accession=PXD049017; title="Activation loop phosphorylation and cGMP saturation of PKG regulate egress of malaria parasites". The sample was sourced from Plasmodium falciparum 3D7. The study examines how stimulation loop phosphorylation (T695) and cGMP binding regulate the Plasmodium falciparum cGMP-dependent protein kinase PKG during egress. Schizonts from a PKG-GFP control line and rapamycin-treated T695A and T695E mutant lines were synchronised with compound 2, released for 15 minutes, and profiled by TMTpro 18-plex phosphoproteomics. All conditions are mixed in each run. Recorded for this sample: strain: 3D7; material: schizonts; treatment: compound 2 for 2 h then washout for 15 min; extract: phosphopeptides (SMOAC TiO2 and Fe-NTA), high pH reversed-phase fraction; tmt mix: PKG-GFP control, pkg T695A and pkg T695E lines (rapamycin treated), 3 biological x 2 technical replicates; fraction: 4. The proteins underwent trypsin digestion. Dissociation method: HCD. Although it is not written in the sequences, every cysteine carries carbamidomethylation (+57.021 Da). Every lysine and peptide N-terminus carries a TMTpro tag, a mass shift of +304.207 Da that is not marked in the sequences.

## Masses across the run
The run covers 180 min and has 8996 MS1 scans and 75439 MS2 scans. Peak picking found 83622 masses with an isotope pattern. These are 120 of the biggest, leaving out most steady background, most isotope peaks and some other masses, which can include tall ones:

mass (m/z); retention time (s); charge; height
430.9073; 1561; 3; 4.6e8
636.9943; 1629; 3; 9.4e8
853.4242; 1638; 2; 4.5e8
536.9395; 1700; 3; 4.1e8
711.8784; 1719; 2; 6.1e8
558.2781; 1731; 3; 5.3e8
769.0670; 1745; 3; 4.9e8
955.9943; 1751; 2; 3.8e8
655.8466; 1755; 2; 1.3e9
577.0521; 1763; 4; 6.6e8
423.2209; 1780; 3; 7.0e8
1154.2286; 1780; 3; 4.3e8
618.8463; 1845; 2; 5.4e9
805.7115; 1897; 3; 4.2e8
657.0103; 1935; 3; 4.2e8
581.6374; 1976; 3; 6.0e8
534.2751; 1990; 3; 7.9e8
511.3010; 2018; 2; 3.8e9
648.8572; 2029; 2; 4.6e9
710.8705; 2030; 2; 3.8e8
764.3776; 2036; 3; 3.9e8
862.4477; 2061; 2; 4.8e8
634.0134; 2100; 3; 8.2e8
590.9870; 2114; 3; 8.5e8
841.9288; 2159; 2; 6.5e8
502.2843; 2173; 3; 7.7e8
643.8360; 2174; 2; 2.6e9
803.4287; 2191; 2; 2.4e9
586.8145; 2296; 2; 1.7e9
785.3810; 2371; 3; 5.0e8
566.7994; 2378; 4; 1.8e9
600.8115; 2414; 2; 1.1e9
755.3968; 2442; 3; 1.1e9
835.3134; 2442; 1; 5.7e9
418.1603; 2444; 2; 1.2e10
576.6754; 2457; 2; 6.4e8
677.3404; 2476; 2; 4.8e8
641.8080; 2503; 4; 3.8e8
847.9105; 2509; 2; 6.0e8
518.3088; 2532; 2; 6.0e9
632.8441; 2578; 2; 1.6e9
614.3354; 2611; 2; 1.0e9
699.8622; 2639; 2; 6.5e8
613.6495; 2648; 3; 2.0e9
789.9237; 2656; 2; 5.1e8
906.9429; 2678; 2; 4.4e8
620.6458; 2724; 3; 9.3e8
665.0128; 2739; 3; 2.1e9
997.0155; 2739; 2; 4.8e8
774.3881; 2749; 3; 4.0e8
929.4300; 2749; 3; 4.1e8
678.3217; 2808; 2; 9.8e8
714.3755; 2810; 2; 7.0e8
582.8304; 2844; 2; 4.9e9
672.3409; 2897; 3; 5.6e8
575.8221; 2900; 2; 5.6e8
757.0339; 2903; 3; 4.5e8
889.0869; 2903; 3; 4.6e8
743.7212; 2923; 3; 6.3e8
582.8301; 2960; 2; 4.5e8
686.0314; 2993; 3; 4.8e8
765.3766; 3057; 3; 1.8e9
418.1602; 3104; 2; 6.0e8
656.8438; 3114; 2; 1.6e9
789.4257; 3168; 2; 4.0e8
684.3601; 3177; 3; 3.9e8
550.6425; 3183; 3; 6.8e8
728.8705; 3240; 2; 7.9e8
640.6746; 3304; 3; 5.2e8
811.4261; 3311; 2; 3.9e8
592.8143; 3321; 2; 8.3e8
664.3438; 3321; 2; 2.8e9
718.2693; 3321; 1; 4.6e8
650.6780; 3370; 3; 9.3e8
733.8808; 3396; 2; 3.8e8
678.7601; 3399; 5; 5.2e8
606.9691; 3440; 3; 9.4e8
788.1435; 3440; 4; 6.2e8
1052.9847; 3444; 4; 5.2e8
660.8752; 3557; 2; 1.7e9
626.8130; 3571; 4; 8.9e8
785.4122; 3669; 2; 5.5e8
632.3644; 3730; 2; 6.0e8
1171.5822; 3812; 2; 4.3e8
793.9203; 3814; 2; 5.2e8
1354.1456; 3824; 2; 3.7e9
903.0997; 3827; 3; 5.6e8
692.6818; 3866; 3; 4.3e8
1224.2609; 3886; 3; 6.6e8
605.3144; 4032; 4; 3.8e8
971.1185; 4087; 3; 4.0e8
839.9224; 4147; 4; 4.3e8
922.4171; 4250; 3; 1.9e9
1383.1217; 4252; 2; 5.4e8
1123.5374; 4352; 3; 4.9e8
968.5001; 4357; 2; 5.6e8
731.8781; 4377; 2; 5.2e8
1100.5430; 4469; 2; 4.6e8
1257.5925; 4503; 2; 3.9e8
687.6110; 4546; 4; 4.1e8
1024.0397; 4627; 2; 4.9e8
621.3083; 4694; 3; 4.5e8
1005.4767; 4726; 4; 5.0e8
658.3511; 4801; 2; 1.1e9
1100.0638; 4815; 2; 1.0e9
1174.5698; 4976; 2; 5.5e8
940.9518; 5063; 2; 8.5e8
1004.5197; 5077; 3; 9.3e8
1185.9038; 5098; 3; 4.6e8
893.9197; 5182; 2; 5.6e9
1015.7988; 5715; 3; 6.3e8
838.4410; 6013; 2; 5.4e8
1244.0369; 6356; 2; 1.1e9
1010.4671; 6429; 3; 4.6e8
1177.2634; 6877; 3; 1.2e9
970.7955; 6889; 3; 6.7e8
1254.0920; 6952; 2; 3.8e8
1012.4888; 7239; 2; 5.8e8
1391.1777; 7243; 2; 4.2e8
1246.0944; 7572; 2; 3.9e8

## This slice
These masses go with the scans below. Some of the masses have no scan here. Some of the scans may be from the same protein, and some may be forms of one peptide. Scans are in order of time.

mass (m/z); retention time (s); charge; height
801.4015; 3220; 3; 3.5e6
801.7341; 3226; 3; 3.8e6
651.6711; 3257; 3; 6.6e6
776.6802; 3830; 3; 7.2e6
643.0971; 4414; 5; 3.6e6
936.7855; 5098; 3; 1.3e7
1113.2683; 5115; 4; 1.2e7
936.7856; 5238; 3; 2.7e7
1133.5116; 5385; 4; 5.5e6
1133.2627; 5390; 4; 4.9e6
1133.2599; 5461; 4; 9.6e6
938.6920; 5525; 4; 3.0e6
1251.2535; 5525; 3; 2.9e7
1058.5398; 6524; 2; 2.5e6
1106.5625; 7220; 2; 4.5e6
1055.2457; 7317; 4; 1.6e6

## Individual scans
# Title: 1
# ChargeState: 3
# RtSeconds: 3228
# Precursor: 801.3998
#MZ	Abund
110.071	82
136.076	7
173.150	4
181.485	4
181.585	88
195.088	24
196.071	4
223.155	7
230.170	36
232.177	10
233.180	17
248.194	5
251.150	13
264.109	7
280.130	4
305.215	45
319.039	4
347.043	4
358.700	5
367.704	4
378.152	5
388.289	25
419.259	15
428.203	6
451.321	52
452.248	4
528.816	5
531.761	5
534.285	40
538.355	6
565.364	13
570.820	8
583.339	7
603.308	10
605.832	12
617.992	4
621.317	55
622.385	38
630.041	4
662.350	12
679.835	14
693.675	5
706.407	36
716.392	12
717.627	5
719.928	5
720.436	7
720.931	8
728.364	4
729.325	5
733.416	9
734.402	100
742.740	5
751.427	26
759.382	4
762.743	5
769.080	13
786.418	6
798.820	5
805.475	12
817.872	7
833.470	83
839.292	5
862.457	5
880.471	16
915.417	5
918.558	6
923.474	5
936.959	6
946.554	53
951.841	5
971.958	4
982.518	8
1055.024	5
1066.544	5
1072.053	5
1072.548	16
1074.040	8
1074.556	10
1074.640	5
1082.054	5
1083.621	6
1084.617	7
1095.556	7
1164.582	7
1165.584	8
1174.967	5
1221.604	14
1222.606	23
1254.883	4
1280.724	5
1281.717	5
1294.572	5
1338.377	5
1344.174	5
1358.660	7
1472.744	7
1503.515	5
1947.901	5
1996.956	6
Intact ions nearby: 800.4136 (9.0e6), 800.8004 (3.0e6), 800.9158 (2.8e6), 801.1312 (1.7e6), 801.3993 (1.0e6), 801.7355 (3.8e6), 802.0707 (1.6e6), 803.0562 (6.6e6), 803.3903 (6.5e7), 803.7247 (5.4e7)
Rank 1: NDSIVLHGS[+79.9663]NTEEGNK, very strong
Source protein: Uncharacterized protein (PF3D7_0609700, C6KSU4)
Explained peaks: y1 = 451.321 | y2 = 565.364 | y3 = 622.385 | y4 = 751.427 | y5 = 880.471 | y7 = 1095.556 | b1 = 419.259 | b2 = 534.285 | b3 = 621.317 | b4 = 734.402 | b5 = 833.470 | b6 = 946.554 | b7 = 1083.621 | b8++ = 570.820 | y4-H2O = 733.416 | y4-NH3++ = 367.704 | y5-H2O = 862.457 | y8-H3PO4 = 1164.582 | y9-H3PO4 = 1221.604 | y10-H3PO4 = 1358.660 | y10-H3PO4++ = 679.835 | b3-H2O = 603.308 | b4-H2O = 716.392 | b10-H3PO4++ = 662.350 | b12-NH3++ = 817.872 | a4 = 706.407 | a5 = 805.475 | a6 = 918.558 | internal HG = 195.088 | internal LH-CO = 223.155 | internal LH = 251.150 | imm(H) = 110.071 | intact tag = 305.215 | b7 isotope = 1084.617 | y8-H3PO4 isotope = 1165.584

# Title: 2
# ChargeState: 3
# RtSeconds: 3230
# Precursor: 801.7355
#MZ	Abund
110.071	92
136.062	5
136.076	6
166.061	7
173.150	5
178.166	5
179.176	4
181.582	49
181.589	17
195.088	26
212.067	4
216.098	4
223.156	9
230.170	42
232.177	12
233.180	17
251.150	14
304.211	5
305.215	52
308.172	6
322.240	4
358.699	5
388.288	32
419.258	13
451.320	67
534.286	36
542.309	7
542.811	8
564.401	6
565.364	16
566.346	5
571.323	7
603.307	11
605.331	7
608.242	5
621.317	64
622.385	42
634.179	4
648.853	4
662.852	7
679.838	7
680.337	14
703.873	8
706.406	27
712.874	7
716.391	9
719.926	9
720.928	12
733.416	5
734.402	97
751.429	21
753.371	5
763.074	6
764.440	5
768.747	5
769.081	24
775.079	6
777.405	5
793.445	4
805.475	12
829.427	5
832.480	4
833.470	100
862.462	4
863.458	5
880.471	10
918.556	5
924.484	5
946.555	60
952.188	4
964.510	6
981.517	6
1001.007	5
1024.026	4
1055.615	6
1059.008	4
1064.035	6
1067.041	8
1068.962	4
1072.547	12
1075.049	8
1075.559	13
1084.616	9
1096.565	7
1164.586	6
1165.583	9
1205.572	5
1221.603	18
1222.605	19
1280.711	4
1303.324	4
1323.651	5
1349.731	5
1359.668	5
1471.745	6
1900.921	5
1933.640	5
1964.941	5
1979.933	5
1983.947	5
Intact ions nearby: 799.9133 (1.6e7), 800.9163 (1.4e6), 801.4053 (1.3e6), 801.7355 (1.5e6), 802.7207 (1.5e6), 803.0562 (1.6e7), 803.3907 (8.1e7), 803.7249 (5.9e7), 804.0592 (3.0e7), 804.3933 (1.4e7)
Rank 1: NDSIVLHGS[+79.9663]NTEEGNK via the M+1 peak, very strong
Source protein: Uncharacterized protein (PF3D7_0609700, C6KSU4)
Explained peaks: y1 = 451.320 | y2 = 565.364 | y3 = 622.385 | y4 = 751.429 | y5 = 880.471 | y6 = 981.517 | y15 = 1983.947 | b1 = 419.258 | b2 = 534.286 | b3 = 621.317 | b4 = 734.402 | b5 = 833.470 | b6 = 946.555 | b7++ = 542.309 | y4-H2O = 733.416 | y5-H2O = 862.462 | y8-H3PO4 = 1164.586 | y9-H3PO4 = 1221.603 | y10-H3PO4++ = 679.838 | y11-H3PO4 = 1471.745 | b3-H2O = 603.307 | b4-H2O = 716.391 | b9-H3PO4++ = 605.331 | b11-H3PO4++ = 712.874 | b12-H3PO4++ = 777.405 | a4 = 706.406 | a5 = 805.475 | a6 = 918.556 | prec-H3PO4+++ = 768.747 | internal HG = 195.088 | internal NT = 216.098 | internal LH-CO = 223.156 | internal LH = 251.150 | internal LHG = 308.172 | imm(H) = 110.071 | intact tag = 305.215 | b7++ isotope = 542.811 | y10-H3PO4++ isotope = 680.337 | prec-H3PO4+++ isotope = 769.081 | y5-H2O isotope = 863.458 | y8-H3PO4 isotope = 1165.583 | y9-H3PO4 isotope = 1222.605

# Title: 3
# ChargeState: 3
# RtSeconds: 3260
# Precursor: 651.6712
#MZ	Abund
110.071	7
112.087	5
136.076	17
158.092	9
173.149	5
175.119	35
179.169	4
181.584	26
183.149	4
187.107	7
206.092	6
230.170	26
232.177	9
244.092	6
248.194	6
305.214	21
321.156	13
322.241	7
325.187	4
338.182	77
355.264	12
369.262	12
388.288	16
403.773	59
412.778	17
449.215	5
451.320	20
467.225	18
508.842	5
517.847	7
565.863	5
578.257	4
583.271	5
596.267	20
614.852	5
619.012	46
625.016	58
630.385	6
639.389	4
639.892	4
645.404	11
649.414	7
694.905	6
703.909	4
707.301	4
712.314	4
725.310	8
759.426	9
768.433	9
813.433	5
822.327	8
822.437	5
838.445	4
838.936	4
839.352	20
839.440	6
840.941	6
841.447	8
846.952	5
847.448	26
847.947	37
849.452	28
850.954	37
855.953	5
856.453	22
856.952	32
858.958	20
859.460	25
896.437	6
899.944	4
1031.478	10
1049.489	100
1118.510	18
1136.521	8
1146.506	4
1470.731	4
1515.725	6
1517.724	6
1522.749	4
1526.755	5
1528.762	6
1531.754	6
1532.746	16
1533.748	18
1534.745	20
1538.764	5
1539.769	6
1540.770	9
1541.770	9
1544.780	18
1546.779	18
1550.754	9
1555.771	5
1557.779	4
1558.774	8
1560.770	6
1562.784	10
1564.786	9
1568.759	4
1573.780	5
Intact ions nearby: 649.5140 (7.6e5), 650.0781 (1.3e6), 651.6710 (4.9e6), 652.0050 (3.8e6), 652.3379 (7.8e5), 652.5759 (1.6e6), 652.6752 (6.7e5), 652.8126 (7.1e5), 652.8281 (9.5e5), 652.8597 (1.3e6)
Rank 1: KS[+79.9663]PLNEEEYR, very strong
Source protein: Uncharacterized protein (PF3D7_0609700, C6KSU4)
Explained peaks: y1 = 175.119 | y2 = 338.182 | y3 = 467.225 | y4 = 596.267 | y5 = 725.310 | y6 = 839.352 | y8 = 1049.489 | b1++ = 369.262 | b5++ = 614.852 | y1-NH3 = 158.092 | y2-NH3 = 321.156 | y3-H2O = 449.215 | y4-H2O = 578.257 | y5-H2O = 707.301 | y6-NH3 = 822.327 | y8-H2O = 1031.478 | y9-H3PO4 = 1118.510 | b2-H3PO4++ = 403.773 | b4-H3PO4++ = 508.842 | b5-H3PO4++ = 565.863 | b6-H3PO4++ = 630.385 | b7-H3PO4++ = 694.905 | b8-H3PO4++ = 759.426 | prec-H3PO4+++ = 619.012 | internal PLN = 325.187 | internal PLNEE = 583.271 | internal PLNEEE = 712.314 | imm(R-NH3) = 112.087 | imm(Y) = 136.076 | intact tag = 305.214

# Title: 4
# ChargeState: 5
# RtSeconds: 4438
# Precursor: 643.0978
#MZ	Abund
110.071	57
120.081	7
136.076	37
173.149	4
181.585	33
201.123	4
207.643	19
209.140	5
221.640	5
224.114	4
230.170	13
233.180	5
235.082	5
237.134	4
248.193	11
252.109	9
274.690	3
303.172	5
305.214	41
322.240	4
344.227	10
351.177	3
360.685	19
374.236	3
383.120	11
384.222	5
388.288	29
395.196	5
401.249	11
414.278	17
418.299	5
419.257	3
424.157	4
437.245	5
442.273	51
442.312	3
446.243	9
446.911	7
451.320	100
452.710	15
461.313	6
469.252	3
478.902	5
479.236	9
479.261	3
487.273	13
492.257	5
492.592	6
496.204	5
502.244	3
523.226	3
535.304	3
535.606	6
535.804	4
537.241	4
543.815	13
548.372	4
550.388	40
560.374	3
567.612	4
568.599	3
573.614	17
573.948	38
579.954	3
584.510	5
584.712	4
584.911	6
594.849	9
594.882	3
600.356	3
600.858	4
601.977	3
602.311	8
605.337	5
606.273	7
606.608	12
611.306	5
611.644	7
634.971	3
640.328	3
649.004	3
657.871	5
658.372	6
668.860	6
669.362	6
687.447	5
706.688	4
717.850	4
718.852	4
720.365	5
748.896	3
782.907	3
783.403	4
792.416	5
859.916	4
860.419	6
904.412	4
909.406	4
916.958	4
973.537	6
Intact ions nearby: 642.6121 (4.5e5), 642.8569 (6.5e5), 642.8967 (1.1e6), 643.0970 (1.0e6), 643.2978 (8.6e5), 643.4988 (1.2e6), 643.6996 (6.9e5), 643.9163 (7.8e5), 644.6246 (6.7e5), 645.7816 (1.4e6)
Rank 1: HYDS[+79.9663]DKS[+79.9663]S[+79.9663]EDIIGDNHVK, very strong
Source protein: Uncharacterized protein (PF3D7_0609700, C6KSU4)
Explained peaks: y1 = 451.320 | y2 = 550.388 | y3 = 687.447 | y3++ = 344.227 | y4++ = 401.249 | y6 = 973.537 | y6++ = 487.273 | y7++ = 543.815 | y8++ = 600.356 | y9++ = 657.871 | b1 = 442.273 | b1++ = 221.640 | b2 = 605.337 | b2++ = 303.172 | b3 = 720.365 | b3++ = 360.685 | b6++ = 717.850 | b6+++ = 478.902 | y7-NH3++ = 535.304 | b4-H3PO4++ = 395.196 | b5-H3PO4 = 904.412 | b5-H3PO4++ = 452.710 | b6-H3PO4++ = 668.860 | a1 = 414.278 | internal HV-CO = 209.140 | internal NH-CO = 224.114 | internal HV = 237.134 | internal NH = 252.109 | internal NHV = 351.177 | internal GDNH = 424.157 | imm(H) = 110.071 | imm(Y) = 136.076 | intact tag = 305.214 | b6+++ isotope = 479.236 | y7-NH3++ isotope = 535.804 | y8++ isotope = 600.858 | y9++ isotope = 658.372 | b6-H3PO4++ isotope = 669.362

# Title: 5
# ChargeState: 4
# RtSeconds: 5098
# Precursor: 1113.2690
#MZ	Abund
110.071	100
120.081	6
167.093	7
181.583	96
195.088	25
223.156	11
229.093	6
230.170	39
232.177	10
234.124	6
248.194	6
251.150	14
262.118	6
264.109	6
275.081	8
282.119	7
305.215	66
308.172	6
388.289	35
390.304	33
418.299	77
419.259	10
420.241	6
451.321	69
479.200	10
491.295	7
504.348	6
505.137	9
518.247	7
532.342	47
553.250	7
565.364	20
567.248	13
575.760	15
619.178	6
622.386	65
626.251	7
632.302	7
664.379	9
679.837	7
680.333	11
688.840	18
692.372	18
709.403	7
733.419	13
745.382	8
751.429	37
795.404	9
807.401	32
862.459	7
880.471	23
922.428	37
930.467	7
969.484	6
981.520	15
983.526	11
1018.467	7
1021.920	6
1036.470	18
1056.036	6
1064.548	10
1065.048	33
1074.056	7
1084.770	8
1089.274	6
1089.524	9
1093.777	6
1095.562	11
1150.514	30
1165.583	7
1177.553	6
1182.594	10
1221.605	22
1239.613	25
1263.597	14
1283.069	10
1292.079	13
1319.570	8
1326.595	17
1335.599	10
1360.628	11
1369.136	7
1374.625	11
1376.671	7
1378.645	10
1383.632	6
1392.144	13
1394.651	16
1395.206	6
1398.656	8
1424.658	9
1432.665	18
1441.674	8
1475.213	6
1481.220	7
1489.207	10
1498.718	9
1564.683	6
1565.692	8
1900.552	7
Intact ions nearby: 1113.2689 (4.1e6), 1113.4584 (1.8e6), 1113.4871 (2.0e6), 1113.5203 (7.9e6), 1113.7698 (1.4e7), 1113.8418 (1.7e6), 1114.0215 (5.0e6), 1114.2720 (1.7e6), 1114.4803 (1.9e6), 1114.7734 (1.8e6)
Relative to scan 1, this peptide measures about 2047.87 Da heavier. Recurring here: scan 1's y1, y2, y3, y4, y5 and y7.
Rank 1: INCDDNNLEGDSFNVANRNDS[+79.9663]IVLHGSNTEEGNK, weak or INCDDNNLEGDS[+79.9663]FNVANRNDSIVLHGSNTEEGNK, weak
Source protein: Uncharacterized protein (PF3D7_0609700, C6KSU4)
Explained peaks under the best match: y1 = 451.321 | y2 = 565.364 | y3 = 622.386 | y4 = 751.429 | y5 = 880.471 | y6 = 981.520 | y7 = 1095.562 | y8 = 1182.594 | y9 = 1239.613 | y10 = 1376.671 | y10++ = 688.840 | y11++ = 745.382 | b1 = 418.299 | b2 = 532.342 | b3 = 692.372 | b4 = 807.401 | b5 = 922.428 | b6 = 1036.470 | b7 = 1150.514 | b8 = 1263.597 | b11 = 1564.683 | y4-H2O = 733.419 | y5-H2O = 862.459 | y9-H2O = 1221.605 | y10-H2O++ = 679.837 | y10-NH3++ = 680.333 | b6-H2O = 1018.467 | b9-H2O = 1374.625 | b20-NH3++ = 1283.069 | a1 = 390.304 | a2 = 504.348 | a3 = 664.379 | internal HG-CO = 167.093 | internal HG = 195.088 | internal LH-CO = 223.156 | internal NN = 229.093 | internal FN-CO = 234.124 | internal LH = 251.150 | internal FN = 262.118 | internal HGS-H2O = 264.109 | internal NC = 275.081 | internal HGS = 282.119 | internal LHG = 308.172 | internal NCDD = 505.137 | imm(H) = 110.071 | imm(F) = 120.081 | intact tag = 305.215 | b11 isotope = 1565.692

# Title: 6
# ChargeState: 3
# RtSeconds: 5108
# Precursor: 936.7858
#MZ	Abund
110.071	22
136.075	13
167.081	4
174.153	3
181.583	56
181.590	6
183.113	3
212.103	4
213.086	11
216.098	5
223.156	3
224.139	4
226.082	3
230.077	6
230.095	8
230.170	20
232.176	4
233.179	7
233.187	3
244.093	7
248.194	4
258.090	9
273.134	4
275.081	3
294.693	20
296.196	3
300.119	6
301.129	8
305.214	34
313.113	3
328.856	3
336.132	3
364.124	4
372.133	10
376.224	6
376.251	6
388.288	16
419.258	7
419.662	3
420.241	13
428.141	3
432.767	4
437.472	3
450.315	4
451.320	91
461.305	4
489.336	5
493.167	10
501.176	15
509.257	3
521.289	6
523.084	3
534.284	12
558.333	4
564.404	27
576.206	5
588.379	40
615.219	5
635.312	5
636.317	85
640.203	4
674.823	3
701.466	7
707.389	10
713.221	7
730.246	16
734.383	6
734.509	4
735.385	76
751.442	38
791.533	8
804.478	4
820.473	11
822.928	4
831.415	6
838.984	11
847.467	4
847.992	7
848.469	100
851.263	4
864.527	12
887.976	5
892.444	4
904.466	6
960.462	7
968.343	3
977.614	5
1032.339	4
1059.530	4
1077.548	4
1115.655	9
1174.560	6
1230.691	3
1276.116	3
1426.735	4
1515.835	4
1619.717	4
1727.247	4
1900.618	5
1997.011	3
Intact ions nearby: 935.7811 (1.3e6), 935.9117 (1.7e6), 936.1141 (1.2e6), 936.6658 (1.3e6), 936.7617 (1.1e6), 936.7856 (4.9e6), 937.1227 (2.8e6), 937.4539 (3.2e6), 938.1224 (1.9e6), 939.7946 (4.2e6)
Rank 1: DTDVLPCNENDS[+79.9663]SIIYHK, weak or DTDVLPCNENDSS[+79.9663]IIYHK, very weak
Source protein: Uncharacterized protein (PF3D7_0609700, C6KSU4)
Explained peaks under the best match: y1 = 451.320 | y2 = 588.379 | y2++ = 294.693 | y3 = 751.442 | y3++ = 376.224 | y4 = 864.527 | y4++ = 432.767 | y5 = 977.614 | b1 = 420.241 | b2 = 521.289 | b3 = 636.317 | b4 = 735.385 | b5 = 848.469 | a4 = 707.389 | a5 = 820.473 | internal NE-CO = 216.098 | internal NE-H2O = 226.082 | internal ND = 230.077 | internal PC-CO = 230.095 | internal NE = 244.093 | internal PC = 258.090 | internal YH-CO = 273.134 | internal CN = 275.081 | internal YH = 301.129 | internal PCN = 372.133 | internal PCNE = 501.176 | internal PCNEN = 615.219 | internal PCNEND = 730.246 | imm(H) = 110.071 | imm(Y) = 136.075 | intact tag = 305.214

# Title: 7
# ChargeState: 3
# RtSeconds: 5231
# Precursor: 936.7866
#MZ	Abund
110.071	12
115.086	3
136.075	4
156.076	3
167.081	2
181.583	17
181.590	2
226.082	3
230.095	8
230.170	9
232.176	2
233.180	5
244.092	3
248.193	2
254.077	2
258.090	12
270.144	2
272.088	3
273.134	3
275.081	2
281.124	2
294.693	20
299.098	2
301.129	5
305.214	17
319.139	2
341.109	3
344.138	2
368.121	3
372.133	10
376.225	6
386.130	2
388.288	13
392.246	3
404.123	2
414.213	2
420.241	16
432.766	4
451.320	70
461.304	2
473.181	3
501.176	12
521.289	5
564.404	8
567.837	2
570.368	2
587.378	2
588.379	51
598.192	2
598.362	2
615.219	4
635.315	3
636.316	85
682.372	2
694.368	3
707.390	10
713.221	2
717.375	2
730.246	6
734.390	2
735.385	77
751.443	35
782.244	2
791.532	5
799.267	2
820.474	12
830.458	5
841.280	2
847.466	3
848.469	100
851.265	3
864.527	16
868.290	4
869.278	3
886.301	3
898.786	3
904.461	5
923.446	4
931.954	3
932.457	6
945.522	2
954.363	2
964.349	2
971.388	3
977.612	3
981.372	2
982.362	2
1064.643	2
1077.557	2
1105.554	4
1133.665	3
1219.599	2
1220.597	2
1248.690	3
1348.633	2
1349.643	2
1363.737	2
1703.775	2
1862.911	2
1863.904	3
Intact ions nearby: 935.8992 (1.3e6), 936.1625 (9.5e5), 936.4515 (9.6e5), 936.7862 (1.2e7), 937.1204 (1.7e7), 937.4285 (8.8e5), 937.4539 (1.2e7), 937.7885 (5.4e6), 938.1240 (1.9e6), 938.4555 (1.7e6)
Rank 1: DTDVLPCNENDS[+79.9663]SIIYHK, strong
Source protein: Uncharacterized protein (PF3D7_0609700, C6KSU4)
Explained peaks: y1 = 451.320 | y2 = 588.379 | y2++ = 294.693 | y3 = 751.443 | y3++ = 376.225 | y4 = 864.527 | y4++ = 432.766 | y5 = 977.612 | y6 = 1064.643 | b1 = 420.241 | b2 = 521.289 | b3 = 636.316 | b4 = 735.385 | b5 = 848.469 | b6 = 945.522 | b7 = 1105.554 | b8 = 1219.599 | b9 = 1348.633 | y2-H2O = 570.368 | y7-H3PO4 = 1133.665 | y8-H3PO4 = 1248.690 | y13-H3PO4 = 1862.911 | y13-H3PO4++ = 931.954 | b4-H2O = 717.375 | b5-H2O = 830.458 | a1 = 392.246 | a4 = 707.390 | a5 = 820.474 | a7 = 1077.557 | internal NE-H2O = 226.082 | internal PC-CO = 230.095 | internal NE = 244.092 | internal PC = 258.090 | internal YH-CO = 273.134 | internal CN = 275.081 | internal YH = 301.129 | internal S[+79.9663]SI = 368.121 | internal PCN = 372.133 | internal CNE = 404.123 | internal IYH = 414.213 | internal PCNE = 501.176 | internal PCNEN = 615.219 | internal PCNEND = 730.246 | imm(H) = 110.071 | imm(Y) = 136.075 | intact tag = 305.214 | y13-H3PO4++ isotope = 932.457 | b8 isotope = 1220.597 | b9 isotope = 1349.643 | y13-H3PO4 isotope = 1863.904

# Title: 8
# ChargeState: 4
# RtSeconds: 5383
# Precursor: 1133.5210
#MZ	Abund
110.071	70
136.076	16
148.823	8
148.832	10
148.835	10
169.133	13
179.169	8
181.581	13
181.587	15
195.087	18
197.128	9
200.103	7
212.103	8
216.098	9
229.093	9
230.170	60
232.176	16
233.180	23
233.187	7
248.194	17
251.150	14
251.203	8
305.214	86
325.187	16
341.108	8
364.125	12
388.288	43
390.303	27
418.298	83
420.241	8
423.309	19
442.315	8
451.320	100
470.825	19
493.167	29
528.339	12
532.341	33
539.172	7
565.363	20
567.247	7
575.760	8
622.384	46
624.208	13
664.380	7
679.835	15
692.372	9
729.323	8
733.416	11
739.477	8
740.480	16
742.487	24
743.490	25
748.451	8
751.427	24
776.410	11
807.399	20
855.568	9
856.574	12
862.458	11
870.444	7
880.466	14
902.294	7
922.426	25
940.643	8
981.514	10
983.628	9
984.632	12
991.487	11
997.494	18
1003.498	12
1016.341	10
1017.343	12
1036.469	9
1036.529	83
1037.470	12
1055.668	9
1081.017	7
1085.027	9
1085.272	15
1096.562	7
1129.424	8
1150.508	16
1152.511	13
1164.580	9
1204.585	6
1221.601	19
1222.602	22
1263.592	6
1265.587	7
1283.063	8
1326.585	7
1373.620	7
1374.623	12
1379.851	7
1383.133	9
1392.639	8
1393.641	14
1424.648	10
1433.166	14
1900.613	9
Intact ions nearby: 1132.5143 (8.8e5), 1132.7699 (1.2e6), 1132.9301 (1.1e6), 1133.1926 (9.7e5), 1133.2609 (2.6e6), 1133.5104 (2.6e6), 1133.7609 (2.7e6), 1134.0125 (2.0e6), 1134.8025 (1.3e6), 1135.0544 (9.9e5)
Rank 1: INCDDNNLEGDS[+79.9663]FNVANRN[+0.9840]DSIVLHGS[+79.9663]NTEEGNK, very weak or INCDDNNLEGDS[+79.9663]FNVAN[+0.9840]RNDSIVLHGS[+79.9663]NTEEGNK, very weak or INCDDNNLEGDS[+79.9663]FN[+0.9840]VANRNDSIVLHGS[+79.9663]NTEEGNK, very weak
Source protein: Uncharacterized protein (PF3D7_0609700, C6KSU4)
Explained peaks under the best match: y1 = 451.320 | y2 = 565.363 | y3 = 622.384 | y4 = 751.427 | y5 = 880.466 | y6 = 981.514 | b1 = 418.298 | b2 = 532.341 | b3 = 692.372 | b4 = 807.399 | b5 = 922.426 | b6 = 1036.469 | b7 = 1150.508 | b8 = 1263.592 | b9 = 1392.639 | y4-H2O = 733.416 | y5-H2O = 862.458 | y8-H3PO4 = 1164.580 | y9-H3PO4 = 1221.601 | y10-H3PO4++ = 679.835 | b9-H2O = 1374.623 | b20-H3PO4++ = 1283.063 | b21-H3PO4++ = 1326.585 | b22-H3PO4++ = 1383.133 | a1 = 390.303 | a3 = 664.380 | imm(H) = 110.071 | intact tag = 305.214 | y9-H3PO4 isotope = 1222.602

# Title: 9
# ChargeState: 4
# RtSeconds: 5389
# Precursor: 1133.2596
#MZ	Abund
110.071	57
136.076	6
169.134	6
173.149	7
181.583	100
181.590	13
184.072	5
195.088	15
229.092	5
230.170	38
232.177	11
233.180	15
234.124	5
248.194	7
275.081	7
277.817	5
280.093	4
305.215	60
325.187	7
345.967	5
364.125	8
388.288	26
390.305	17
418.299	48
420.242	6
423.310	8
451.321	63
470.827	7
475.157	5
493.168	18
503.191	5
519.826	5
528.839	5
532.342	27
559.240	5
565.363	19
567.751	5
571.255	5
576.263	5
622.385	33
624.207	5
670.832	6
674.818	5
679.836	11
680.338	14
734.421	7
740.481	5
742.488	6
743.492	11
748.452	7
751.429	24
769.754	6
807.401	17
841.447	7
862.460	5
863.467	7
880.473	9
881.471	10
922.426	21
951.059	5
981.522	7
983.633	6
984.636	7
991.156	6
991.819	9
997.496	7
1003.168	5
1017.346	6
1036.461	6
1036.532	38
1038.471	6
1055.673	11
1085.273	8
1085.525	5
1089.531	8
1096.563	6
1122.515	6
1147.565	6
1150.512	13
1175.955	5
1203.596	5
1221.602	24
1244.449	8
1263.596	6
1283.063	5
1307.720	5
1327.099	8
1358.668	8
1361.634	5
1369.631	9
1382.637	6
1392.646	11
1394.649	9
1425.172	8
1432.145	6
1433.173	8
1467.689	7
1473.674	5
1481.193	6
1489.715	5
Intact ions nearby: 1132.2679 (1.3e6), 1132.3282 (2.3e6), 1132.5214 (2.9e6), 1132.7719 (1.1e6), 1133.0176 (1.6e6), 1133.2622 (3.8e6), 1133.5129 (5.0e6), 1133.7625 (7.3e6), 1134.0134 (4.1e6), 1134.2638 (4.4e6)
Rank 1: INCDDNNLEGDS[+79.9663]FNVANRNDSIVLHGS[+79.9663]NTEEGNK, weak or INCDDNNLEGDSFNVANRNDS[+79.9663]IVLHGS[+79.9663]NTEEGNK, weak
Source protein: Uncharacterized protein (PF3D7_0609700, C6KSU4)
Explained peaks under the best match: y1 = 451.321 | y2 = 565.363 | y3 = 622.385 | y4 = 751.429 | y5 = 880.473 | y6 = 981.522 | b1 = 418.299 | b2 = 532.342 | b4 = 807.401 | b5 = 922.426 | b6 = 1036.461 | b7 = 1150.512 | b8 = 1263.596 | b9 = 1392.646 | y5-H2O = 862.460 | y9-H3PO4 = 1221.602 | y10-H3PO4 = 1358.668 | y10-H3PO4++ = 679.836 | b22-H3PO4++ = 1382.637 | a1 = 390.305 | a7 = 1122.515 | imm(H) = 110.071 | intact tag = 305.215 | y10-H3PO4++ isotope = 680.338

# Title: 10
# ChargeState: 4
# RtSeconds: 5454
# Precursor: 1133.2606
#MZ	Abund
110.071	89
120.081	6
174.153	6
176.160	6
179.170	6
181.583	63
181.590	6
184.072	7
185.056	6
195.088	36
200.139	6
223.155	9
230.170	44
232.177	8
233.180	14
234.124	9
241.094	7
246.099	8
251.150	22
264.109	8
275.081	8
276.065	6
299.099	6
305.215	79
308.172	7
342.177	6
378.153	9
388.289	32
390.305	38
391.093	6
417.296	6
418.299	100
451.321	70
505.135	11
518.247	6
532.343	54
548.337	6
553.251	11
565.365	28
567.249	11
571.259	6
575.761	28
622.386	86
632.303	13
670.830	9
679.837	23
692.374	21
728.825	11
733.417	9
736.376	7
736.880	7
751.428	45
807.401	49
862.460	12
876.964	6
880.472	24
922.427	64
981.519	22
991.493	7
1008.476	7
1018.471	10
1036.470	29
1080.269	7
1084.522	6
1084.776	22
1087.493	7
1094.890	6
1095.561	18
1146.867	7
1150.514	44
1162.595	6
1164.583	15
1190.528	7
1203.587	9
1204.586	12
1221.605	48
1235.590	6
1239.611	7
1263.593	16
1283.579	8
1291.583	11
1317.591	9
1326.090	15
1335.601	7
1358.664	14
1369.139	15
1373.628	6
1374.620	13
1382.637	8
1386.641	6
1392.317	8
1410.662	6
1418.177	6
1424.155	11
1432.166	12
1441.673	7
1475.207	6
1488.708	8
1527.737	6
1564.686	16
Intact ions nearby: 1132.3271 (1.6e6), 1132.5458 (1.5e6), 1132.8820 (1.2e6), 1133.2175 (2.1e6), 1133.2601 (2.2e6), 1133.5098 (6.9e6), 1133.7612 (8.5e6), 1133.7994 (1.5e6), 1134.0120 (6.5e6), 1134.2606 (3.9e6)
Relative to scan 1, the neutral mass is about 2127.84 Da heavier. The peaks in common include that scan's y1, y2, y3, y4, y5 and y7.
Rank 1: INCDDNNLEGDSFNVANRNDS[+79.9663]IVLHGS[+79.9663]NTEEGNK, strong or INCDDNNLEGDS[+79.9663]FNVANRNDSIVLHGS[+79.9663]NTEEGNK, very weak
Source protein: Uncharacterized protein (PF3D7_0609700, C6KSU4)
Explained peaks under the best match: y1 = 451.321 | y2 = 565.365 | y3 = 622.386 | y4 = 751.428 | y5 = 880.472 | y6 = 981.519 | y7 = 1095.561 | y10++ = 728.825 | b1 = 418.299 | b2 = 532.343 | b3 = 692.374 | b4 = 807.401 | b5 = 922.427 | b6 = 1036.470 | b7 = 1150.514 | b8 = 1263.593 | b11 = 1564.686 | b20++ = 1291.583 | y2-NH3 = 548.337 | y4-H2O = 733.417 | y5-H2O = 862.460 | y8-H3PO4 = 1164.583 | y9-H3PO4 = 1221.605 | y10-H3PO4 = 1358.664 | y10-H3PO4++ = 679.837 | y11-H3PO4++ = 736.376 | b9-H2O = 1374.620 | b21-H3PO4++ = 1326.090 | b22-H3PO4++ = 1382.637 | b23-H3PO4++ = 1432.166 | b24-H3PO4++ = 1488.708 | a1 = 390.305 | a6 = 1008.476 | internal HG = 195.088 | internal LH-CO = 223.155 | internal LH = 251.150 | internal NC = 275.081 | internal CD = 276.065 | internal LHG = 308.172 | internal NNL = 342.177 | internal CDD = 391.093 | internal NCDD = 505.135 | imm(H) = 110.071 | imm(F) = 120.081 | intact tag = 305.215 | y11-H3PO4++ isotope = 736.880

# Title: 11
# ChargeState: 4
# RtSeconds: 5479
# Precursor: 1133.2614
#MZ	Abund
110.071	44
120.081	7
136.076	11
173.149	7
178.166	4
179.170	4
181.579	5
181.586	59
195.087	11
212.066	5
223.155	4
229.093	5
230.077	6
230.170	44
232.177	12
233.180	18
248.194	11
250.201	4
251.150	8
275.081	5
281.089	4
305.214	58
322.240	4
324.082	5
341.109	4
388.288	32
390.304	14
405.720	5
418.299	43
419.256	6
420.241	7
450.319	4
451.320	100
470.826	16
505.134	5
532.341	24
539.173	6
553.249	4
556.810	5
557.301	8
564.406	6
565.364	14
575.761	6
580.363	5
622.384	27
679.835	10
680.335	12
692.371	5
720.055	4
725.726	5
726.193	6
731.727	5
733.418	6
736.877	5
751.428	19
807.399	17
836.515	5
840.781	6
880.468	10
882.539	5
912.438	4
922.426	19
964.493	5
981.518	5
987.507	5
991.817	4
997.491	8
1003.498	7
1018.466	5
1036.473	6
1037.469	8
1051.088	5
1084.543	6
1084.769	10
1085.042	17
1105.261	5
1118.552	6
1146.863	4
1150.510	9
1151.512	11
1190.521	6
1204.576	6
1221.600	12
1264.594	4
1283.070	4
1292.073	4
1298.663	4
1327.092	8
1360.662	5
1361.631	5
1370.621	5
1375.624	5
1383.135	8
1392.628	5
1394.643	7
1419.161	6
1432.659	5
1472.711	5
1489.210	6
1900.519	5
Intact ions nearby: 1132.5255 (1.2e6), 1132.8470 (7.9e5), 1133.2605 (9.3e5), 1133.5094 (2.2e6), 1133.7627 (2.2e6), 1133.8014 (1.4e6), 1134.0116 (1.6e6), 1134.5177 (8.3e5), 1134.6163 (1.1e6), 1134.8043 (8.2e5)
Same precursor as scan 10 and at about the same time. Shared peaks include that scan's b6, b7, y1, y2, y3, y4, y5 and y6.
Rank 1: INCDDNNLEGDSFNVANRNDS[+79.9663]IVLHGS[+79.9663]NTEEGNK, weak or INCDDNNLEGDS[+79.9663]FNVANRNDSIVLHGS[+79.9663]NTEEGNK, weak
Source protein: Uncharacterized protein (PF3D7_0609700, C6KSU4)
Explained peaks under the best match: y1 = 451.320 | y2 = 565.364 | y3 = 622.384 | y4 = 751.428 | y5 = 880.468 | y6 = 981.518 | b1 = 418.299 | b2 = 532.341 | b3 = 692.371 | b4 = 807.399 | b5 = 922.426 | b6 = 1036.473 | b7 = 1150.510 | b9 = 1392.628 | y4-H2O = 733.418 | y6-NH3 = 964.493 | y9-H3PO4 = 1221.600 | y10-H3PO4++ = 679.835 | b6-H2O = 1018.466 | b9-NH3 = 1375.624 | b20-NH3++ = 1283.070 | a1 = 390.304 | internal NCDD = 505.134 | imm(H) = 110.071 | imm(F) = 120.081 | intact tag = 305.214 | y10-H3PO4++ isotope = 680.335 | b6 isotope = 1037.469 | b7 isotope = 1151.512

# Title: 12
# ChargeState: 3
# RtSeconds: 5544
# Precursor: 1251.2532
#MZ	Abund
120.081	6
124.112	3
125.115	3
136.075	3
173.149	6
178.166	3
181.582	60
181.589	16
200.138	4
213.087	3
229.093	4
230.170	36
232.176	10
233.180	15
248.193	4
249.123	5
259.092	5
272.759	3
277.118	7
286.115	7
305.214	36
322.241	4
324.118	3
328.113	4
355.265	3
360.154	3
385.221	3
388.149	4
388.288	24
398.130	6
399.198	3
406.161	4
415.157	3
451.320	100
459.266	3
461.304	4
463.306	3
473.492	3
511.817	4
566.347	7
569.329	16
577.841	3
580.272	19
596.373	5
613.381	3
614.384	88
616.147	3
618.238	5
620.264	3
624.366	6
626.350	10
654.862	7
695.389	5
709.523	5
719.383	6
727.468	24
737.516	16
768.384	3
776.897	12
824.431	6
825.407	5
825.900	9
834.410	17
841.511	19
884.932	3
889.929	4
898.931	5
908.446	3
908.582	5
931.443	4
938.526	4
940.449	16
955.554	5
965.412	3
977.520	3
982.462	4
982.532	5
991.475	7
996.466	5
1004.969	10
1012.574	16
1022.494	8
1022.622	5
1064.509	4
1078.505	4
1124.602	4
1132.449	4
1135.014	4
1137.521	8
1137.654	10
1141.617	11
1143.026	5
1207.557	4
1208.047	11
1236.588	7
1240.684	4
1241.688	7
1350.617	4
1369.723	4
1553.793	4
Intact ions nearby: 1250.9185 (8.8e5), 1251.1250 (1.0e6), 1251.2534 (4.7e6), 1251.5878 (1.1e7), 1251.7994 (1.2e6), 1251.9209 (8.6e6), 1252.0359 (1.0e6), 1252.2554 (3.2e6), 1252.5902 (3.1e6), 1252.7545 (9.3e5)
Rank 1: KGNNDNGEDDET[+79.9663]EFEEVEGNNIYK, very strong
Source protein: Uncharacterized protein (PF3D7_0609700, C6KSU4)
Explained peaks: y1 = 451.320 | y2 = 614.384 | y3 = 727.468 | y4 = 841.511 | y5 = 955.554 | y6 = 1012.574 | y7 = 1141.617 | y8 = 1240.684 | y9 = 1369.723 | b1 = 737.516 | b3 = 908.582 | b4 = 1022.622 | b4++ = 511.817 | b5 = 1137.654 | b5++ = 569.329 | b6++ = 626.350 | b7++ = 654.862 | b8++ = 719.383 | b9++ = 776.897 | b10++ = 834.410 | b11++ = 898.931 | y2-H2O = 596.373 | y5-NH3 = 938.526 | b9-NH3++ = 768.384 | b10-H2O++ = 825.407 | b10-NH3++ = 825.900 | b11-H2O++ = 889.929 | b12-H3PO4++ = 940.449 | b13-H3PO4++ = 1004.969 | b14-H3PO4++ = 1078.505 | b15-H3PO4++ = 1143.026 | b16-H3PO4++ = 1207.557 | a1 = 709.523 | internal NN = 229.093 | internal EF-CO = 249.123 | internal EE = 259.092 | internal EF = 277.118 | internal GNN = 286.115 | internal EFE-H2O = 388.149 | internal GNNI = 399.198 | internal EFE = 406.161 | internal EGNN = 415.157 | imm(F) = 120.081 | imm(Y) = 136.075 | intact tag = 305.214

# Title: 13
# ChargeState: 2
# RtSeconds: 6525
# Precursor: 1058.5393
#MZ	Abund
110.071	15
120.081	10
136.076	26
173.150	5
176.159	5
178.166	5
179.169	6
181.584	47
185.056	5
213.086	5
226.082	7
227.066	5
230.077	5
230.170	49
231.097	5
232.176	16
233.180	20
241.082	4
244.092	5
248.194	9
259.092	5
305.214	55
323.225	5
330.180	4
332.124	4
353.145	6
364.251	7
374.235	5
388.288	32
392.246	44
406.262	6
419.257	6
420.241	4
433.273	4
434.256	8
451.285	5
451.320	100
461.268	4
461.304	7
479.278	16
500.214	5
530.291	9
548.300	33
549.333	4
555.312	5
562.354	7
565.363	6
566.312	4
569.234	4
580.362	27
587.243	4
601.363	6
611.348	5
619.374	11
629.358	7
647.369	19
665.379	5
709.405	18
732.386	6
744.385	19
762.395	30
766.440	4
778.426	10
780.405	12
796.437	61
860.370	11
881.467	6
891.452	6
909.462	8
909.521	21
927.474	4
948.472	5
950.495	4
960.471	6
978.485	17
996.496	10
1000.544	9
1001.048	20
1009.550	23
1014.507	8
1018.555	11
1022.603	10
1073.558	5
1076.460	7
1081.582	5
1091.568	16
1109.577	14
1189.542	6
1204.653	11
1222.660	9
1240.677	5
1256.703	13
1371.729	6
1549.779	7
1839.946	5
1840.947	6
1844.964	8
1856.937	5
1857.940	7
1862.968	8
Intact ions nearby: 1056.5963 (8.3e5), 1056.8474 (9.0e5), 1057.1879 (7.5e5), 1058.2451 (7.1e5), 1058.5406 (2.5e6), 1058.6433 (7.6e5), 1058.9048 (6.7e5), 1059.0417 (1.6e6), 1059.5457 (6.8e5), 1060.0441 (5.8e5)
Rank 1: SSS[+79.9663]VDFSLISEEK, strong or SSSVDFS[+79.9663]LISEEK, very weak
Source protein: Uncharacterized protein (PF3D7_0609700, C6KSU4)
Explained peaks under the best match: y1 = 451.320 | y2 = 580.362 | y3 = 709.405 | y4 = 796.437 | y5 = 909.521 | y6 = 1022.603 | y8 = 1256.703 | y9 = 1371.729 | b1 = 392.246 | b2 = 479.278 | b5 = 860.370 | y2-H2O = 562.354 | y4-H2O = 778.426 | b2-H2O = 461.268 | b3-H3PO4 = 548.300 | b4-H3PO4 = 647.369 | b5-H3PO4 = 762.395 | b6-H3PO4 = 909.462 | b7-H3PO4 = 996.496 | b7-H2O = 1076.460 | b8-H3PO4 = 1109.577 | b8-H2O = 1189.542 | b9-H3PO4 = 1222.660 | a1 = 364.251 | a2 = 451.285 | prec-H3PO4++ = 1009.550 | internal EE-CO = 231.097 | internal EE-H2O = 241.082 | internal EE = 259.092 | imm(F) = 120.081 | intact tag = 305.214

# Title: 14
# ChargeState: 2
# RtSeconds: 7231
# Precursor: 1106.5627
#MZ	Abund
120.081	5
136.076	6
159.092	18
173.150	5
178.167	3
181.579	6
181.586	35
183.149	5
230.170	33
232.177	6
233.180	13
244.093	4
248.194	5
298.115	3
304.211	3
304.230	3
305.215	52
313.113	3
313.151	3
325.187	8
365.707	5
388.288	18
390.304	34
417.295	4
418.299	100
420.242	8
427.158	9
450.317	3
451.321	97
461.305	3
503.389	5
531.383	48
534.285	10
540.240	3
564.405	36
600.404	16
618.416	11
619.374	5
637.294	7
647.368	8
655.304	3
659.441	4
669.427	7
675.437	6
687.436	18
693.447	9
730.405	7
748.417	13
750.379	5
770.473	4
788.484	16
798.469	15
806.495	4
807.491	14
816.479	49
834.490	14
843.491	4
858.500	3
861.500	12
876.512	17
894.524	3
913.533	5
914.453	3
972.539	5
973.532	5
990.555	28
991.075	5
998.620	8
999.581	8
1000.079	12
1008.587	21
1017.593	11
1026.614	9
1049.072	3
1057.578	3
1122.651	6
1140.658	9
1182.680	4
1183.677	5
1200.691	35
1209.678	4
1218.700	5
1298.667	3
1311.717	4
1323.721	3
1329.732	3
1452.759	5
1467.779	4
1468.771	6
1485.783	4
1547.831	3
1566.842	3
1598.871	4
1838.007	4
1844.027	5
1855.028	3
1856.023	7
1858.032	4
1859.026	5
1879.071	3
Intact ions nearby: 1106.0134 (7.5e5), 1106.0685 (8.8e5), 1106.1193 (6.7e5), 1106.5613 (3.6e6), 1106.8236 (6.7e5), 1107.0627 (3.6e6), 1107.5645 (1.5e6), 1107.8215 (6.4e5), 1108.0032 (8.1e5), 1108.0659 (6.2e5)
Rank 1: LLSS[+79.9663]EPINS[+79.9663]NEIK, very strong
Source protein: Uncharacterized protein (PF3D7_0609700, C6KSU4)
Explained peaks: y1 = 451.321 | y2 = 564.405 | y3 = 693.447 | y4 = 807.491 | y8 = 1298.667 | b1 = 418.299 | b2 = 531.383 | b3 = 618.416 | b5 = 914.453 | y3-H2O = 675.437 | y5-H3PO4 = 876.512 | y6-H3PO4 = 990.555 | y8-H3PO4 = 1200.691 | y9-H3PO4 = 1329.732 | b3-H2O = 600.404 | b4-H3PO4 = 687.436 | b5-H3PO4 = 816.479 | b6-H3PO4 = 913.533 | b7-H3PO4 = 1026.614 | b8-H3PO4 = 1140.658 | a1 = 390.304 | a2 = 503.389 | prec-H3PO4++ = 1057.578 | internal NE = 244.093 | internal PIN = 325.187 | intact tag = 305.215

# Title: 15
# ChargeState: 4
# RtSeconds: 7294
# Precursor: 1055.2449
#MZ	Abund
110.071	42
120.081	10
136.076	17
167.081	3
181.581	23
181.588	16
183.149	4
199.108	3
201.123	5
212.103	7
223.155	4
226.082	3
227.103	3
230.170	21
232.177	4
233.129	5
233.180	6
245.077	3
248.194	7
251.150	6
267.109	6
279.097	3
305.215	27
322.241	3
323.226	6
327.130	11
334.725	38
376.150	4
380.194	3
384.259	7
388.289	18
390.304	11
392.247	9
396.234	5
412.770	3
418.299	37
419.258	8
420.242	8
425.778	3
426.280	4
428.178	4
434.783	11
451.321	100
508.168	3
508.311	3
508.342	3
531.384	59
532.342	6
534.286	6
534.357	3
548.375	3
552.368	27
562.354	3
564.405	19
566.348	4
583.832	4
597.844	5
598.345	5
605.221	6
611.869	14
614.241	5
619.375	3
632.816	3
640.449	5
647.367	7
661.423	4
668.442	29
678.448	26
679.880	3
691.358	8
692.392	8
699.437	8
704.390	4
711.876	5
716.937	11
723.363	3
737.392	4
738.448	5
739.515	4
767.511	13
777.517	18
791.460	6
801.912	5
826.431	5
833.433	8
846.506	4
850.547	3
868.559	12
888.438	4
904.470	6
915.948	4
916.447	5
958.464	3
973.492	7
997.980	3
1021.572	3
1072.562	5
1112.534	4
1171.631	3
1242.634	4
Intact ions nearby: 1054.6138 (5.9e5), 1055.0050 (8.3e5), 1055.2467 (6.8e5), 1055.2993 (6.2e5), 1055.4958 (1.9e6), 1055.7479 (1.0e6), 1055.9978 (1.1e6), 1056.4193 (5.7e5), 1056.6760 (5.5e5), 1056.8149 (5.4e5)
Rank 1: IIHVTPNDYDEGDGYVEHIYS[+79.9663]DGSNS[+79.9663]VVNIK, very weak or IIHVTPNDYDEGDGYVEHIYSDGS[+79.9663]NS[+79.9663]VVNIK, very weak or IIHVTPNDYDEGDGYVEHIYS[+79.9663]DGS[+79.9663]NSVVNIK, very weak or IIHVTPNDYDEGDGYVEHIY[+79.9663]SDGSNS[+79.9663]VVNIK, very weak
Source protein: Uncharacterized protein (PF3D7_0609700, C6KSU4), if the peptide is right
Explained peaks under the best match: y1 = 451.321 | y2 = 564.405 | y3 = 678.448 | y4 = 777.517 | b1 = 418.299 | b2 = 531.384 | b3 = 668.442 | b3++ = 334.725 | b4 = 767.511 | b4++ = 384.259 | b5 = 868.559 | b5++ = 434.783 | b8++ = 597.844 | b14++ = 915.948 | y3-NH3 = 661.423 | b5-H2O = 850.547 | b5-H2O++ = 425.778 | a1 = 390.304 | a3 = 640.449 | a4 = 739.515 | internal TP = 199.108 | internal VT = 201.123 | internal PN = 212.103 | internal IH-CO = 223.155 | internal DE = 245.077 | internal IH = 251.150 | internal EH = 267.109 | internal DY = 279.097 | internal PND = 327.130 | internal EHI = 380.194 | internal TPND = 428.178 | internal NDYD = 508.168 | internal PNDYD = 605.221 | imm(H) = 110.071 | imm(Y) = 136.076 | intact tag = 305.215 | b8++ isotope = 598.345 | b14++ isotope = 916.447

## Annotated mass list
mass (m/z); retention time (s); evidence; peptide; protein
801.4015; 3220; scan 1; NDSIVLHGS[+79.9663]NTEEGNK; Uncharacterized protein (C6KSU4)
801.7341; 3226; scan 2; NDSIVLHGS[+79.9663]NTEEGNK via the M+1 peak; Uncharacterized protein (C6KSU4)
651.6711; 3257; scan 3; KS[+79.9663]PLNEEEYR; Uncharacterized protein (C6KSU4)
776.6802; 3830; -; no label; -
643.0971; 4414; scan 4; HYDS[+79.9663]DKS[+79.9663]S[+79.9663]EDIIGDNHVK; Uncharacterized protein (C6KSU4)
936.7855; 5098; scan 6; DTDVLPCNENDS[+79.9663]SIIYHK (site uncertain); Uncharacterized protein (C6KSU4)
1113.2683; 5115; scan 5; INCDDNNLEGDSFNVANRNDS[+79.9663]IVLHGSNTEEGNK (site uncertain); Uncharacterized protein (C6KSU4)
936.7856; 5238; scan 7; DTDVLPCNENDS[+79.9663]SIIYHK; Uncharacterized protein (C6KSU4)
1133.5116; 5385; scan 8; INCDDNNLEGDS[+79.9663]FNVANRN[+0.9840]DSIVLHGS[+79.9663]NTEEGNK (uncertain); Uncharacterized protein (C6KSU4)
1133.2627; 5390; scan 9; INCDDNNLEGDS[+79.9663]FNVANRNDSIVLHGS[+79.9663]NTEEGNK (site uncertain); Uncharacterized protein (C6KSU4)
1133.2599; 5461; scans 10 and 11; INCDDNNLEGDSFNVANRNDS[+79.9663]IVLHGS[+79.9663]NTEEGNK (site uncertain); Uncharacterized protein (C6KSU4)
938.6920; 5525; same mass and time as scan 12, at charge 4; KGNNDNGEDDET[+79.9663]EFEEVEGNNIYK; Uncharacterized protein (C6KSU4)
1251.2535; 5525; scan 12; KGNNDNGEDDET[+79.9663]EFEEVEGNNIYK; Uncharacterized protein (C6KSU4)
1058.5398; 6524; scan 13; SSS[+79.9663]VDFSLISEEK (site uncertain); Uncharacterized protein (C6KSU4)
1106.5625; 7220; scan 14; LLSS[+79.9663]EPINS[+79.9663]NEIK; Uncharacterized protein (C6KSU4)
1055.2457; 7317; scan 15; IIHVTPNDYDEGDGYVEHIYS[+79.9663]DGSNS[+79.9663]VVNIK (only a guess); Uncharacterized protein (C6KSU4), if the peptide is right

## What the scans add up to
- Scans 1, 2, 3, 4, 5, 6, 7, 8, 9, 10, 11, 12, 13 and 14: 8 peptides of Uncharacterized protein (PF3D7_0609700, C6KSU4). These scans cover residues 1002-1029, 1136-1159, 1170-1187, 1555-1567 and 1687-1733 of its 1901 residues. Scan 15 may belong here too.